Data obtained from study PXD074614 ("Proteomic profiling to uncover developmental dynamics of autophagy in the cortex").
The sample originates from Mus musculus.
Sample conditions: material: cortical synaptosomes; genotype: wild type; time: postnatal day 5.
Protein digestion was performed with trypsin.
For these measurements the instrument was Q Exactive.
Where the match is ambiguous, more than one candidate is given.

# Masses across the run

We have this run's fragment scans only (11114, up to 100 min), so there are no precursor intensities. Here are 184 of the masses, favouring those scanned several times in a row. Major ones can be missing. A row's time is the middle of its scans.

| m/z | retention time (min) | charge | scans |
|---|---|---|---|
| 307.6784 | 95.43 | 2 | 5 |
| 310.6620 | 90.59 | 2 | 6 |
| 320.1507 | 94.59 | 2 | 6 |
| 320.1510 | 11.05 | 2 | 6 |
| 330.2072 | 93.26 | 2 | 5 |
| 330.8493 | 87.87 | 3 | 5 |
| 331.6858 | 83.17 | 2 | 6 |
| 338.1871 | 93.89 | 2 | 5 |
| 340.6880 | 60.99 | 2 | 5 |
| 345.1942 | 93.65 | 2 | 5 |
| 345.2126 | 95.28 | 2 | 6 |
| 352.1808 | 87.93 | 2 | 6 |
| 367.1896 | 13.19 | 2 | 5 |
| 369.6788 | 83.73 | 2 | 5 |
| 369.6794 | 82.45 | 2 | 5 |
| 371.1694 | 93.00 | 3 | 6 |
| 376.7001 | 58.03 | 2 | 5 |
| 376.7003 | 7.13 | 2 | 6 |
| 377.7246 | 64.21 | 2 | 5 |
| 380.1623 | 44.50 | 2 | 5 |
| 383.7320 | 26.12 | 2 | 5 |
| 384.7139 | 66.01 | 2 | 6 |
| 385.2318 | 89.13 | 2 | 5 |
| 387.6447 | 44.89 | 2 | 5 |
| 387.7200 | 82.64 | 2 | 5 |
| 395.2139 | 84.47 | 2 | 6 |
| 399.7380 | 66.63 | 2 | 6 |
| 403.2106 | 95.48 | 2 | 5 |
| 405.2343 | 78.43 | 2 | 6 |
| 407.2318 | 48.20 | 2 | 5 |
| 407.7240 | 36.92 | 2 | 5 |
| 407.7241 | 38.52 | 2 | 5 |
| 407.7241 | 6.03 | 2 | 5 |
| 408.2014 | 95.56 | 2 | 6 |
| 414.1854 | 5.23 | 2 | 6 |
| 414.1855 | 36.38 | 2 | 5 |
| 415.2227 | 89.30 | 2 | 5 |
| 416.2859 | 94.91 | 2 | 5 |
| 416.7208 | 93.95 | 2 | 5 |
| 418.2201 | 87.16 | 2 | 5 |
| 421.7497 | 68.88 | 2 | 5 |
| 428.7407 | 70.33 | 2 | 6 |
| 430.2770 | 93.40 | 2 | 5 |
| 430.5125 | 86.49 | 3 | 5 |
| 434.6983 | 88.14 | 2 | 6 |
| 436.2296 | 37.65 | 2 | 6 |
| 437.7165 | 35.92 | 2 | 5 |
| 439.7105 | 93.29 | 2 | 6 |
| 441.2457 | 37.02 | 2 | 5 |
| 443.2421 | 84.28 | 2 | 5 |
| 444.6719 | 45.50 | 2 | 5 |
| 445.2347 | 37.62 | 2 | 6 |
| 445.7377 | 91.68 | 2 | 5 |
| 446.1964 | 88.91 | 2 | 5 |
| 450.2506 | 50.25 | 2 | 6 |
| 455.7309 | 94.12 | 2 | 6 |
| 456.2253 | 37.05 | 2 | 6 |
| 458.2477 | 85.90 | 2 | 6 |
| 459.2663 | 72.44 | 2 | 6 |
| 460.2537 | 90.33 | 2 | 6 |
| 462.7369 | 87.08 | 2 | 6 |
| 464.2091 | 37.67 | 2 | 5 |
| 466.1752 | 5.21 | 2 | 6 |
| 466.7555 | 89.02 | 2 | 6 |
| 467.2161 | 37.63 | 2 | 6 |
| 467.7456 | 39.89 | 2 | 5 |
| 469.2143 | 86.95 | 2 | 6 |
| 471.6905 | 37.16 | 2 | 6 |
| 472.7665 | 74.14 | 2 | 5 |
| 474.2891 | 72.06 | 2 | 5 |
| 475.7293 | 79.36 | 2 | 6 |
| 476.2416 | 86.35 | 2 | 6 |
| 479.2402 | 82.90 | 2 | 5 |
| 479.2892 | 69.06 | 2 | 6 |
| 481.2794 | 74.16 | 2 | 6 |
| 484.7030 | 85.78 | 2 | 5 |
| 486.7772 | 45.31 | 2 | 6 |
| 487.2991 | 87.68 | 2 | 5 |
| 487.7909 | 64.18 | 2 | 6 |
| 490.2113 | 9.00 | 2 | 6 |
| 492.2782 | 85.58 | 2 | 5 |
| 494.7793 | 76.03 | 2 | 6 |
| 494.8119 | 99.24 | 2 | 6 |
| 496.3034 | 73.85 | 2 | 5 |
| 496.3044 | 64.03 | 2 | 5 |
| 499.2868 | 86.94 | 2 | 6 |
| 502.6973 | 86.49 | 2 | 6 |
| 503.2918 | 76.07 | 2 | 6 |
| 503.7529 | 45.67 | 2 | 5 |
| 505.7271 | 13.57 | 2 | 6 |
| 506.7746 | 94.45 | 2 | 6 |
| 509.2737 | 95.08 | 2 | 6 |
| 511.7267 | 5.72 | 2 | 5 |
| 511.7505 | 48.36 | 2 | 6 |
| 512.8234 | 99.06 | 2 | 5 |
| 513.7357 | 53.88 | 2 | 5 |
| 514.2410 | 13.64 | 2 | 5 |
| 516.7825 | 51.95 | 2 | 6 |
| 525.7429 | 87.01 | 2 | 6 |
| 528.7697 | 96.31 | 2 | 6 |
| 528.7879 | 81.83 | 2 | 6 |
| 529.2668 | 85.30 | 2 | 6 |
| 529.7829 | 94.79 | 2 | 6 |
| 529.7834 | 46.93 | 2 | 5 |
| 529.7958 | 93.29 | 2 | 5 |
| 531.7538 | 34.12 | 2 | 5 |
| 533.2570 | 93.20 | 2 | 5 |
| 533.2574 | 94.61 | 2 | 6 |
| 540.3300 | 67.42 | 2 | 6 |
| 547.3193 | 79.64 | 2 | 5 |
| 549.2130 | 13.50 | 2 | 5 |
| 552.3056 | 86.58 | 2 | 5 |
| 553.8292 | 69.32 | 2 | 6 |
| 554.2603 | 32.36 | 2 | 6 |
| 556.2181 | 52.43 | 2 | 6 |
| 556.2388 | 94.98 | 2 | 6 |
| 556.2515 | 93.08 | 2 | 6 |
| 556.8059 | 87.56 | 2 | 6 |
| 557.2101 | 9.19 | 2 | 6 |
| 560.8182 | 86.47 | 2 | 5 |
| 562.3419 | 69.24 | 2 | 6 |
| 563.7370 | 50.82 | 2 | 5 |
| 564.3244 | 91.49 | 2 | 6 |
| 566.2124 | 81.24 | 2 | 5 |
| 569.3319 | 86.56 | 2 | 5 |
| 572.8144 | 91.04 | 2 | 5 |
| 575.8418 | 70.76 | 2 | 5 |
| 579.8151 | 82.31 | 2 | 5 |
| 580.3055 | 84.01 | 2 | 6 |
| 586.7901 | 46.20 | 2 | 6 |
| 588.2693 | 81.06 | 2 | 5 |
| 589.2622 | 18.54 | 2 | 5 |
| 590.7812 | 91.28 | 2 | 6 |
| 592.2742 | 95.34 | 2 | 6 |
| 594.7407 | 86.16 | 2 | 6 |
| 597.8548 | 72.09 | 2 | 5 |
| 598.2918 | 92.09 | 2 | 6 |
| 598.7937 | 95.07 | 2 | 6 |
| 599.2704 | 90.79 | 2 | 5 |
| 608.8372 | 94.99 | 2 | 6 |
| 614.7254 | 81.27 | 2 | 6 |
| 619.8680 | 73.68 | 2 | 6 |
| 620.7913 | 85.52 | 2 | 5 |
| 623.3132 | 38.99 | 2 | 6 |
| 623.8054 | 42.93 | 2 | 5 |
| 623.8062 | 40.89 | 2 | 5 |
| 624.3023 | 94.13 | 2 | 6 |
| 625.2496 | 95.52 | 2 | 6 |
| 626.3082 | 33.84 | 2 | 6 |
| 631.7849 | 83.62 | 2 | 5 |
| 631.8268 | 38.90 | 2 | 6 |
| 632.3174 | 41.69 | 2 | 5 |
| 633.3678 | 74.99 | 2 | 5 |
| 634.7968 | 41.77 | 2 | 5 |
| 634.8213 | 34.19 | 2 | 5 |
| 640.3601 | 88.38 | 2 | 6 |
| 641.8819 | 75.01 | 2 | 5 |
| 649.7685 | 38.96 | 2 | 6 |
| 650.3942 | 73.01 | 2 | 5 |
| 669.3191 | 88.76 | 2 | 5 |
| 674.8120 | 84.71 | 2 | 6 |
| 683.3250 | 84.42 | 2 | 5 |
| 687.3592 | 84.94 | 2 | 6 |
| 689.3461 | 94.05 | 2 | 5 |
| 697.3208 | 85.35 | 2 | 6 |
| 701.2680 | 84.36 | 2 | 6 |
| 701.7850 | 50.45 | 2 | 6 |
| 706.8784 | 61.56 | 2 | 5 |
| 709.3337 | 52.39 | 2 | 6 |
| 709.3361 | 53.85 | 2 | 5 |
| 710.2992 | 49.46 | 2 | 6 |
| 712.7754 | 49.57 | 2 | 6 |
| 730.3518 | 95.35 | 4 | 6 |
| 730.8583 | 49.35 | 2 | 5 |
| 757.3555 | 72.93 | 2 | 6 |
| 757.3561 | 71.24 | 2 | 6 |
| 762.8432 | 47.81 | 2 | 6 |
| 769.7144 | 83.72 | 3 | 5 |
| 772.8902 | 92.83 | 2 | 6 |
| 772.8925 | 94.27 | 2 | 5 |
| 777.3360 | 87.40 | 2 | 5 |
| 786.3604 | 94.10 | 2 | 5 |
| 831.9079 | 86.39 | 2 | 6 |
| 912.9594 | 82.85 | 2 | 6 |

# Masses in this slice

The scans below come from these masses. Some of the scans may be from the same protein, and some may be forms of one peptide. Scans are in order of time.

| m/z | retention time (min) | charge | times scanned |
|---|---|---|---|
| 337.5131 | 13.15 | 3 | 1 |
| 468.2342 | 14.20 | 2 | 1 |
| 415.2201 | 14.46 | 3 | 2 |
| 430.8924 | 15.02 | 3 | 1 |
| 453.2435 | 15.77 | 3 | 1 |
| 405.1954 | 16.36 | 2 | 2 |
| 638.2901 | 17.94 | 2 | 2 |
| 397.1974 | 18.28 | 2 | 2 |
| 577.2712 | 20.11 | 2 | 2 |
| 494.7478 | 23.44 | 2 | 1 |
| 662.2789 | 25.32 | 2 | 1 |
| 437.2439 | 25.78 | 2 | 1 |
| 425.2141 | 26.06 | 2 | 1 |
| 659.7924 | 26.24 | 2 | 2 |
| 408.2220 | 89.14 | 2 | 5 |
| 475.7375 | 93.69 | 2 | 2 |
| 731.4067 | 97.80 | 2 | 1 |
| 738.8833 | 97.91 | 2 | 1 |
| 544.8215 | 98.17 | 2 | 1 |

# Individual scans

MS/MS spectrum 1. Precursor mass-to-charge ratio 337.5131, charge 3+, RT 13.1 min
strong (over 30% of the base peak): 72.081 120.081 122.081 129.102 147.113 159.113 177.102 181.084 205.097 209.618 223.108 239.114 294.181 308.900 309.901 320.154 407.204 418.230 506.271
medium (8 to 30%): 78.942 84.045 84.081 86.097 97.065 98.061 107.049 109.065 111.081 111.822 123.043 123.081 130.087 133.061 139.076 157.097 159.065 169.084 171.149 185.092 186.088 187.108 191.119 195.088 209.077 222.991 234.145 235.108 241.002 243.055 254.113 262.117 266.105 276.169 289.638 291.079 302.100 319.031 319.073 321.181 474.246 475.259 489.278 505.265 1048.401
Identified fragments: 72.081: immonium V, 84.081: immonium K-17, 129.102: y1-18, 130.087: y1-17, 147.113: y1, 209.618: y4^2+, 234.145: y2, 239.114: b2, 321.181: y3, 407.204: b4, 418.230: y4, 505.265: y5, 506.271: b5
Proposed sequence: THPAVSPSSK - high

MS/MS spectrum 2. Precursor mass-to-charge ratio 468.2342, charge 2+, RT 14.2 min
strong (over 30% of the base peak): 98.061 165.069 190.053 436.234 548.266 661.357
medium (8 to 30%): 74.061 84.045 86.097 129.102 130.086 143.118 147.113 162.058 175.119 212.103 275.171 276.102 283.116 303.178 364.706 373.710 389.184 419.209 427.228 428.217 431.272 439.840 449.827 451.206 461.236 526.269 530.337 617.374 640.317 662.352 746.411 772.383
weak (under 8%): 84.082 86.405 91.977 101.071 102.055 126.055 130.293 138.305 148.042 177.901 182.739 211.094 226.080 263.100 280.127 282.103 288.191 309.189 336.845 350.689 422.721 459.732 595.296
Identified fragments: 84.045: immonium E-18, 84.082: immonium K-17, 101.071: immonium Q, 102.055: immonium E, 162.058: a1, 175.119: y1, 190.053: b1, 303.178: y2, 309.189: y5^2+, 364.706: y6-18^2+, 373.710: y6^2+, 431.272: y3, 436.234: prec-64^2+, 530.337: y4, 617.374: y5, 746.411: y6
Proposed sequence: [+42.0106]-M[+15.9949]ESVKQR - high

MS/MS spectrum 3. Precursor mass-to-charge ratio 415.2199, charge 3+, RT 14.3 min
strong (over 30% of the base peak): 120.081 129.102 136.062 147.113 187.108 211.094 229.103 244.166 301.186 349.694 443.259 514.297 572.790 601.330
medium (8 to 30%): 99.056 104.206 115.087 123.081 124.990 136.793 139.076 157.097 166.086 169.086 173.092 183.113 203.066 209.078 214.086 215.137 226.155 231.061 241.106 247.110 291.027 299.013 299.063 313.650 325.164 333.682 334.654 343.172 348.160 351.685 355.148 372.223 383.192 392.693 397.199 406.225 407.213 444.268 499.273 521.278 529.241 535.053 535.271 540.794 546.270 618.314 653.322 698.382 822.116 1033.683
Identified fragments: 129.102: y1-18, 147.113: y1, 183.113: b2-64, 226.155: y2-18, 229.103: b2-18, 244.166: y2, 247.110: b2, 301.186: y3, 313.650: b6-17^2+, 349.694: y8^2+, 372.223: y4, 443.259: y5, 499.273: y11^2+, 514.297: y6, 529.241: b5-17, 540.794: y12-64^2+, 546.270: b5, 572.790: y12^2+, 601.330: y7, 698.382: y8
Proposed sequence: VM[+15.9949]KGNPSAAAGPK - high

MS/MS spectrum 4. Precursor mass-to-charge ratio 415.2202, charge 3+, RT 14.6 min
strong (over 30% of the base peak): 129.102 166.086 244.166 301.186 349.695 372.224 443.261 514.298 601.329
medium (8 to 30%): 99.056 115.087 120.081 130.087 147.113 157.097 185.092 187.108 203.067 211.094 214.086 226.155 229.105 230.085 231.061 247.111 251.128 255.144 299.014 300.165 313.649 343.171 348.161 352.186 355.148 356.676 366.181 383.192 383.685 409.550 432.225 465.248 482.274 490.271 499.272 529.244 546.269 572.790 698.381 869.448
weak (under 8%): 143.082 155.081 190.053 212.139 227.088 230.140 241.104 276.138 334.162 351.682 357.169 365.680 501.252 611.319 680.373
Same precursor as scan 3 and at about the same time. The peaks in common include that scan's y4, y5, y6, y7, y8, y8^2+, y11^2+ and y12^2+.
Identified fragments: 115.087: AA-28 internal, 129.102: y1-18, 130.087: y1-17, 143.082: AA internal, 147.113: y1, 155.081: GP internal, 157.097: PS-28 internal, 185.092: PS internal, 226.155: y2-18, 244.166: y2, 247.111: b2, 276.138: M[+15.9949]K internal, 300.165: KGN internal, 301.186: y3, 313.649: b6-17^2+, 349.695: y8^2+, 356.676: b7-18^2+, 357.169: b7-17^2+, 365.680: b7^2+, 372.224: y4, 432.225: b4, 443.261: y5, 482.274: b5-64, 490.271: y11-18^2+, 499.272: y11^2+, 514.298: y6, 529.244: b5-17, 546.269: b5, 572.790: y12^2+, 601.329: y7, 680.373: y8-18, 698.381: y8, 869.448: y10
Proposed sequence: VM[+15.9949]KGNPSAAAGPK - high

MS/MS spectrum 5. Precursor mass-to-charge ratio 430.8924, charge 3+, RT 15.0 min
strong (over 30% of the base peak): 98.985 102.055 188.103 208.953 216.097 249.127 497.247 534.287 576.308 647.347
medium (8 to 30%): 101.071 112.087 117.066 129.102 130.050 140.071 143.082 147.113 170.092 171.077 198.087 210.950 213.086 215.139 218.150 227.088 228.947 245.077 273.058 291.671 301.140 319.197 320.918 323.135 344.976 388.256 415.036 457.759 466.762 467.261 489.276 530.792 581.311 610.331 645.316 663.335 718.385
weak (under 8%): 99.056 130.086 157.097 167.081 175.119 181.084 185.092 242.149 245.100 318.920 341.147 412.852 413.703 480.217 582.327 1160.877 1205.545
Identified fragments: 101.071: immonium Q, 102.055: a1, 112.087: immonium R-17, 129.102: y1-18, 130.086: y1-17, 147.113: y1, 213.086: b2-18, 218.150: y2, 249.127: b4-18^2+, 319.197: y3, 341.147: b3-18, 413.703: b7-18^2+, 457.759: y8-18^2+, 466.762: y8^2+, 467.261: y8^2+ isotope, 497.247: b4-18, 530.792: y9^2+, 534.287: y5, 581.311: y10^2+, 610.331: b5-18, 645.316: y6-18, 663.335: y6
Proposed sequence: ETQRIESQTAK - high

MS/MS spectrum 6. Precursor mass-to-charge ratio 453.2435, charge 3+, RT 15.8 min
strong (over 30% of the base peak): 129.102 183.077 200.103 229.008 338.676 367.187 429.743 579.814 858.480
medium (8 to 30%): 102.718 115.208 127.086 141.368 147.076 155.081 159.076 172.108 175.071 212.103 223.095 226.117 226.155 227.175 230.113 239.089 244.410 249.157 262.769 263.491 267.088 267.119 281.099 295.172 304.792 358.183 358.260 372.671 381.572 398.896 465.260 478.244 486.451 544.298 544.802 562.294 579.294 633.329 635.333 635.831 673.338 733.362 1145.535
Identified fragments: 172.108: a2, 183.077: b2-17, 200.103: b2, 212.103: ASA-18 internal, 230.113: ASA internal, 429.743: y9^2+, 465.260: y10^2+, 544.298: y12^2+, 544.802: y12^2+ isotope, 562.294: y6, 579.294: b7-18, 579.814: y13^2+, 633.329: y7, 635.333: y14-17^2+, 635.831: y14-17^2+ isotope, 858.480: y9
Proposed sequence: AQASAAPKAGTATGR - fairly high

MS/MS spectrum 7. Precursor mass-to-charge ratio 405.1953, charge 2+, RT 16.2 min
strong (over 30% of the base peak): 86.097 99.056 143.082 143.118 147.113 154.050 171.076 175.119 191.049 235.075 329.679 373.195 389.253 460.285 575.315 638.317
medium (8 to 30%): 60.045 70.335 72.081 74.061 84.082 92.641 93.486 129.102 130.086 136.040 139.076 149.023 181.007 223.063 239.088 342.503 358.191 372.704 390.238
Identified fragments: 60.045: a1, 74.061: immonium T, 86.097: immonium L/I, 171.076: b2-64, 175.119: y1, 235.075: b2, 373.195: prec-64^2+, 389.253: y3, 460.285: y4, 575.315: y5
Proposed sequence: SM[+15.9949]DATLR - high

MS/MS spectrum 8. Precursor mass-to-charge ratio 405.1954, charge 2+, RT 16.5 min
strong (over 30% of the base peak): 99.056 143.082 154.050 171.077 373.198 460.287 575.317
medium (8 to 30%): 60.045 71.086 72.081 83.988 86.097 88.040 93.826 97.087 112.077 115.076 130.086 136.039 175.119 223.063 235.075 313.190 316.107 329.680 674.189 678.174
The same precursor as scan 7 and at about the same time. The peaks in common include scan 7's b2, y1, y4 and y5.
Identified fragments: 60.045: a1, 86.097: immonium L/I, 88.040: immonium D, 171.077: b2-64, 175.119: y1, 235.075: b2, 373.198: prec-64^2+, 460.287: y4, 575.317: y5
Proposed sequence: SM[+15.9949]DATLR - fairly high

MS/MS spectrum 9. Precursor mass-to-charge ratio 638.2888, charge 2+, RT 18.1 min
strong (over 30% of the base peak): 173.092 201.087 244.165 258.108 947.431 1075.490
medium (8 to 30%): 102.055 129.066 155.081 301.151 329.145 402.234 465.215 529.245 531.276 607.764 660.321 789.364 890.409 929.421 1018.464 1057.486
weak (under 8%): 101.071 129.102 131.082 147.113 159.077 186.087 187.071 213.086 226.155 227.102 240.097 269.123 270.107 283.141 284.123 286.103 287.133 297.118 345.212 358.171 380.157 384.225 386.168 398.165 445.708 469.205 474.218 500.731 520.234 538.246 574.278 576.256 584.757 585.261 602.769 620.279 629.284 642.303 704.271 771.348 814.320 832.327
Identified fragments: 101.071: GA-28 internal, 102.055: immonium E, 129.066: GA internal, 129.102: y1-18, 131.082: GT-28 internal, 147.113: y1, 159.077: GT internal, 173.092: a2, 186.087: GAG internal, 187.071: EG internal, 201.087: b2, 226.155: y2-18, 240.097: b3-18, 244.165: y2, 258.108: b3, 287.133: GAGT internal, 301.151: a4, 329.145: b4, 345.212: y3, 358.171: a5, 384.225: y4-18, 386.168: b5, 402.234: y4, 445.708: y8^2+, 465.215: y9-18^2+, 469.205: b6-18, 474.218: y9^2+, 500.731: y10-18^2+, 529.245: y11-18^2+, 531.276: y5, 538.246: y11^2+, 602.769: y12^2+, 629.284: prec-18^2+, 642.303: y6-18, 660.321: y6, 771.348: y7-18, 789.364: y7, 890.409: y8, 929.421: y9-18, 947.431: y9, 1018.464: y10, 1057.486: y11-18, 1075.490: y11
Proposed sequence: AEGAGTEEEGTPK - high

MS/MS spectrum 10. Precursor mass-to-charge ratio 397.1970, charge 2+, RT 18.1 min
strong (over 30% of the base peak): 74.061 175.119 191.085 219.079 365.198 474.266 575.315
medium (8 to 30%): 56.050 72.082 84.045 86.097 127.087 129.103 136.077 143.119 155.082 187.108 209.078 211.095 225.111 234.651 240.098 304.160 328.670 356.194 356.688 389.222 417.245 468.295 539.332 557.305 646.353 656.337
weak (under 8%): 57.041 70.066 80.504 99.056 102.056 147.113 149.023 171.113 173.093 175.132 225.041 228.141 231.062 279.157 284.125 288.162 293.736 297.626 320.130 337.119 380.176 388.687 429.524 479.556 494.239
Identified fragments: 74.061: immonium T, 84.045: immonium E-18, 86.097: immonium L/I, 102.056: immonium E, 155.082: b2-64, 175.119: y1, 191.085: a2, 219.079: b2, 279.157: y5-18^2+, 288.162: y5^2+, 304.160: y2, 320.130: b3, 365.198: prec-64^2+, 388.687: prec-17^2+, 417.245: y3, 474.266: y4, 557.305: y5-18, 575.315: y5, 646.353: y6
Proposed sequence: M[+15.9949]ATGLER - high

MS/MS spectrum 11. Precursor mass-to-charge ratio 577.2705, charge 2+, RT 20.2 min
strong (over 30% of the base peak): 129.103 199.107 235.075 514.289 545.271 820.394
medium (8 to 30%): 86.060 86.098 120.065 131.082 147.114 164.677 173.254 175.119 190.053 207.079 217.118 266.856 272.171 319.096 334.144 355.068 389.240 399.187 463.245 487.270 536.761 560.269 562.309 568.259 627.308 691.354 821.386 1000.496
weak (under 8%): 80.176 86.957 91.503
Identified fragments: 129.103: y1-18, 147.114: y1, 207.079: a2, 235.075: b2, 334.144: b3, 399.187: b4-64, 463.245: y3, 545.271: prec-64^2+, 562.309: y4, 568.259: prec-18^2+, 691.354: y5, 820.394: y6
Proposed sequence: M[+15.9949]SVEEVC[+57.0215]RK - high

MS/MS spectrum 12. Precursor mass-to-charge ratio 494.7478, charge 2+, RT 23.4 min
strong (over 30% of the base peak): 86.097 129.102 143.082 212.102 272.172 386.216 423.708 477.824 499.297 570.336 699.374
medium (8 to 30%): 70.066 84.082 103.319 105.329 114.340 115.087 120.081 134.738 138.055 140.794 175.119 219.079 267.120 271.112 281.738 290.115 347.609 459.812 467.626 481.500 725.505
Identified fragments: 70.066: immonium P, 86.097: immonium L/I, 115.087: a2, 143.082: b2, 175.119: y1, 212.102: NP internal, 219.079: AM[+15.9949] internal, 272.172: y2, 290.115: b3, 386.216: y3, 423.708: y7^2+, 499.297: y4, 570.336: y5, 699.374: y6
Proposed sequence: AAM[+15.9949]EAINPR - high

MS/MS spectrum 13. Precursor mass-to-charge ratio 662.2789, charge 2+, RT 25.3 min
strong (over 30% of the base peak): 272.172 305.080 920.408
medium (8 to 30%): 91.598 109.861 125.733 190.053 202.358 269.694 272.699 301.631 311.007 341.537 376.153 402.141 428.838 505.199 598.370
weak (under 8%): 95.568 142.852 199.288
Identified fragments: 190.053: b1, 272.172: y2, 305.080: b2, 376.153: a3, 505.199: b4, 920.408: y10
Proposed sequence: [+42.0106]-M[+15.9949]DVTSSSGGGDPR - fairly high

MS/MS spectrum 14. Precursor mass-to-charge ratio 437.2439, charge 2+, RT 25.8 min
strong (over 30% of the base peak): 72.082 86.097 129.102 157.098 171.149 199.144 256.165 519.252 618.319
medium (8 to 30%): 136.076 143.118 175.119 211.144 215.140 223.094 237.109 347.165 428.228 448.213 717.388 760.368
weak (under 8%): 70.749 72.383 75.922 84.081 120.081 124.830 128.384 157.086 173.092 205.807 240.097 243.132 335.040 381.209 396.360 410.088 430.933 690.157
Identified fragments: 72.082: immonium V, 129.102: a2, 157.098: b2, 171.149: VV-28 internal, 173.092: AT internal, 175.119: y1, 199.144: VV internal, 256.165: b3, 347.165: y3, 448.213: y4, 519.252: y5, 618.319: y6, 717.388: y7
Proposed sequence: GVVVATGDR - high

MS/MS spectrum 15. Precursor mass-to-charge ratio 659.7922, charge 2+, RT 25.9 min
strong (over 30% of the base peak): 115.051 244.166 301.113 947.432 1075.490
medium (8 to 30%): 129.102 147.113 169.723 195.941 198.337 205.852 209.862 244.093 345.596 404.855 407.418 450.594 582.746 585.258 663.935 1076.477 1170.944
Relative to scan 9, the neutral mass is about 43.01 Da heavier. The peaks in common include that scan's y1, y2, y9 and y11. Moved by the same mass: that scan's b2 to 244.093, b3 to 301.113.
Identified fragments: 115.051: b1, 129.102: y1-18, 147.113: y1, 244.093: b2, 244.166: y2, 301.113: b3, 947.432: y9, 1075.490: y11
Proposed sequence: [+43.0058]-AEGAGTEEEGTPK - fairly high

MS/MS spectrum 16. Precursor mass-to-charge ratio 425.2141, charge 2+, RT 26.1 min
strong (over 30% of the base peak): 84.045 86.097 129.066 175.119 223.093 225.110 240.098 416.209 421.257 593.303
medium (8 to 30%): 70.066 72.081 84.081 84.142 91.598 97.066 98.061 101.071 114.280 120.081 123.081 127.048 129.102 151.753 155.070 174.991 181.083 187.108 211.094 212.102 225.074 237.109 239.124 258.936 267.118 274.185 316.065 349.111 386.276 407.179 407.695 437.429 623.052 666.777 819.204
Identified fragments: 72.081: immonium V, 84.045: immonium Q-17, 101.071: a1, 120.081: immonium F, 175.119: y1, 240.098: b2-17, 274.185: y2, 416.209: prec-18^2+, 421.257: y3, 593.303: y5
Proposed sequence: QQGDFVR - low

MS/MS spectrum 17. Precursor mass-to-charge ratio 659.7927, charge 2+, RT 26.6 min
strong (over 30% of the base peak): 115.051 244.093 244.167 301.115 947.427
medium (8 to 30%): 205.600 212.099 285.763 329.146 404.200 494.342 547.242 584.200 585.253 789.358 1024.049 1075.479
The same precursor as scan 15. The peaks in common include scan 15's b1, b2, b3, y2, y9 and y11.
Identified fragments: 115.051: b1, 244.093: b2, 244.167: y2, 301.115: b3, 789.358: y7, 947.427: y9, 1075.479: y11
Proposed sequence: [+43.0058]-AEGAGTEEEGTPK - fairly high

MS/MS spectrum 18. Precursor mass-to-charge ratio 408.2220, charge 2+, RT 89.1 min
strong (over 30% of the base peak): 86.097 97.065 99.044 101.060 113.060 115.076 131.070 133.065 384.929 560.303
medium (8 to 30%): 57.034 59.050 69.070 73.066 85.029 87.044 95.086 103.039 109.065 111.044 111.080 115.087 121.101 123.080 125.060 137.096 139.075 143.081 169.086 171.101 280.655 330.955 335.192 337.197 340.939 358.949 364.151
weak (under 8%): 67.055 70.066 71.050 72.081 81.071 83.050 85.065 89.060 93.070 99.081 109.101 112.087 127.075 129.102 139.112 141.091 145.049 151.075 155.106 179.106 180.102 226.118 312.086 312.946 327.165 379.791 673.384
Identified fragments: no assignments
Proposed sequence: none found

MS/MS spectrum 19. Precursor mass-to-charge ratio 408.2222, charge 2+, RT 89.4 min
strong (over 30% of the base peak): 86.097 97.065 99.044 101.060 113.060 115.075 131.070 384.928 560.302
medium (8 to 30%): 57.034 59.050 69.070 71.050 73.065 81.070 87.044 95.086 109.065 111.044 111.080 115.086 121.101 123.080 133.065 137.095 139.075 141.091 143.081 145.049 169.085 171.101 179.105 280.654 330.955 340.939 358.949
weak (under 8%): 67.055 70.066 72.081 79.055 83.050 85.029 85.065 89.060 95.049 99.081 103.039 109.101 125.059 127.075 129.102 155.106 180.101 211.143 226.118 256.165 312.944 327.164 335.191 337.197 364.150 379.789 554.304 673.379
Identified fragments: no assignments
Proposed sequence: unknown

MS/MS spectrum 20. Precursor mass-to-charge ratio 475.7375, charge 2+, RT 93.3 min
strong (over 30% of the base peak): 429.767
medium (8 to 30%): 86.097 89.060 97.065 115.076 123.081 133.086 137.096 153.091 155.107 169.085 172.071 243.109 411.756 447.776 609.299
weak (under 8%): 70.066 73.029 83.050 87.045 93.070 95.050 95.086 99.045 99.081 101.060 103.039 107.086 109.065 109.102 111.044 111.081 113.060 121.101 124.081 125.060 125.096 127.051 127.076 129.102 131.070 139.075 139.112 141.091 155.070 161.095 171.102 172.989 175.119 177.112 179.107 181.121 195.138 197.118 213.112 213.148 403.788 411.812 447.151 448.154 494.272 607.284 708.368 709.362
Identified fragments: 172.071: b2, 175.119: y1, 243.109: b3, 494.272: y4, 609.299: y5, 708.368: y6
Proposed sequence: [+43.0058]-GAAVDFTAR - very low

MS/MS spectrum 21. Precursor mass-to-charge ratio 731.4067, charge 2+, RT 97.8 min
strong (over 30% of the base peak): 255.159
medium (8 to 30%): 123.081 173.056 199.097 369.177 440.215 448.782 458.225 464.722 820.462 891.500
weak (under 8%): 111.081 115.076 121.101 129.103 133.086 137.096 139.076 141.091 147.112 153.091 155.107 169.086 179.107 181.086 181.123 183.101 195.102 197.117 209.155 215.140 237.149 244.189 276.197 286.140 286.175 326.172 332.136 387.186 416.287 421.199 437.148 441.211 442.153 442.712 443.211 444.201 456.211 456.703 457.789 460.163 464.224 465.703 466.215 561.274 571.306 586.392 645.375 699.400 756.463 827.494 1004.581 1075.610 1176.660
Identified fragments: 129.103: y1-18, 147.112: y1, 173.056: b1, 286.140: b2, 286.175: ITA internal, 369.177: b3-18, 387.186: b3, 440.215: b4-18, 458.225: b4, 571.306: b5, 645.375: y12^2+, 699.400: prec-64^2+, 756.463: y7-64, 820.462: y7, 827.494: y8-64, 891.500: y8, 1004.581: y9, 1075.610: y10, 1176.660: y11
Proposed sequence: [+43.0058]-EITALAPSTM[+15.9949]KIK - fairly high

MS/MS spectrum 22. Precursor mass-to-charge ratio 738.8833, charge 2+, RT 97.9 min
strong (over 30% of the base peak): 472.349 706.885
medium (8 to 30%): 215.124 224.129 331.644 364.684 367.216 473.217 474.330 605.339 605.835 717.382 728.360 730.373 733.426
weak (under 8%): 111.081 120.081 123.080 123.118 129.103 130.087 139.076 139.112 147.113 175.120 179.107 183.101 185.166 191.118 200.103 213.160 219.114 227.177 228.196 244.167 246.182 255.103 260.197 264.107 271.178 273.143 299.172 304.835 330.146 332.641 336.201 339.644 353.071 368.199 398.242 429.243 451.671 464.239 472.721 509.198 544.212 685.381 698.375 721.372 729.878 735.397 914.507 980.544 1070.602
Identified fragments: 175.120: y1, 200.103: b2, 271.178: a3, 299.172: b3, 398.242: b4, 706.885: prec-64^2+, 717.382: y6-18, 729.878: prec-18^2+, 730.373: prec-17^2+, 735.397: y6
Proposed sequence: [+43.0058]-GVVVATGDRTVM[+15.9949]GR - very low

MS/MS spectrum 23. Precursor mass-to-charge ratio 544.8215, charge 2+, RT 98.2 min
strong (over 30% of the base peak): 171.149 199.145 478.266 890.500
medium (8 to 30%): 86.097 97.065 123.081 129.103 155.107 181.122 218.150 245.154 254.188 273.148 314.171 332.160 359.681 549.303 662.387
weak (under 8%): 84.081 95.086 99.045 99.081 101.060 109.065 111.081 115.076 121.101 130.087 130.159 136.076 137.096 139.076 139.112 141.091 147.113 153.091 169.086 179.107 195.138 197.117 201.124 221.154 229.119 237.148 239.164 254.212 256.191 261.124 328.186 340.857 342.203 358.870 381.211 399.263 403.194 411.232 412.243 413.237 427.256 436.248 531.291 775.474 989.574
Identified fragments: 84.081: immonium K-17, 86.097: immonium L/I, 129.103: y1-18, 130.087: y1-17, 136.076: immonium Y, 147.113: y1, 171.149: a2, 199.145: b2, 201.124: y2-17, 218.150: y2, 229.119: DL internal, 261.124: PY internal, 314.171: b3, 328.186: VDL internal, 332.160: APY internal, 342.203: DLL internal, 381.211: y3, 399.263: a4, 413.237: DLLA internal, 427.256: b4, 478.266: y4, 549.303: y5, 662.387: y6, 775.474: y7, 890.500: y8, 989.574: y9
Proposed sequence: VVDLLAPYAK - high

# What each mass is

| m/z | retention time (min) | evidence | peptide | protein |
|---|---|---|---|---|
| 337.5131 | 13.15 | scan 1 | THPAVSPSSK | Ank2 |
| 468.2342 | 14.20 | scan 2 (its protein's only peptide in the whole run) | [+42.0106]-M[+15.9949]ESVKQR | Slc17a6 (rests on one peptide) |
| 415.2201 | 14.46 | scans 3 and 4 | VM[+15.9949]KGNPSAAAGPK | Dcx |
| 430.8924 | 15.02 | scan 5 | ETQRIESQTAK | Ank2 |
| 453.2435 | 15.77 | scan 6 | AQASAAPKAGTATGR | Atp5f1b |
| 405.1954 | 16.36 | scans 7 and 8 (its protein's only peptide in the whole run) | SM[+15.9949]DATLR | Chmp1b2 (rests on one peptide) |
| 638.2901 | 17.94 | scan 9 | AEGAGTEEEGTPK | Basp1 |
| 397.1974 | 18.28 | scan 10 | M[+15.9949]ATGLER | Hnrnpm |
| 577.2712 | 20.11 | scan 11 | M[+15.9949]SVEEVC[+57.0215]RK | Atp1a3 |
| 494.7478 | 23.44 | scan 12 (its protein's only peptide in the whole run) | AAM[+15.9949]EAINPR | Elp1 (rests on one peptide) |
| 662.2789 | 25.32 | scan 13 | [+42.0106]-M[+15.9949]DVTSSSGGGDPR | Cmip |
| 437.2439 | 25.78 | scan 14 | GVVVATGDR | Atp1a3 |
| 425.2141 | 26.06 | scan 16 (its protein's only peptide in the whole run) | QQGDFVR (uncertain) | Gars1, if the peptide is right (rests on one peptide) |
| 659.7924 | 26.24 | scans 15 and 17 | [+43.0058]-AEGAGTEEEGTPK | Basp1 |
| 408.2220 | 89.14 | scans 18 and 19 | no label | - |
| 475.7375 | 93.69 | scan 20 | [+43.0058]-GAAVDFTAR (only a guess) | Ank2, if the peptide is right |
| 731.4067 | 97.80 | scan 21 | [+43.0058]-EITALAPSTM[+15.9949]KIK | Actg1 (or a close relative) |
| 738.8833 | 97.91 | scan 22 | [+43.0058]-GVVVATGDRTVM[+15.9949]GR (only a guess) | Atp1a3, if the peptide is right |
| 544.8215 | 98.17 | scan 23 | VVDLLAPYAK | Atp5f1b |

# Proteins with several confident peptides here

- Scans 1 and 5: 2 peptides of Ankyrin-2 (Ank2, Q8C8R3). These scans cover residues 1772-1781 and 2006-2016 of its 3898 residues. Scan 20 may belong here too.
- Scans 6 and 23: 2 peptides of ATP synthase F(1) complex catalytic subunit beta, mitochondrial (Atp5f1b, P56480). These scans cover residues 48-62 and 189-198 of its 529 residues.
- Scans 11 and 14: 2 peptides of Sodium/potassium-transporting ATPase subunit alpha-3 (Atp1a3, Q6PIC6). These scans cover residues 36-44 and 246-254 of its 1013 residues. Scan 22 may belong here too.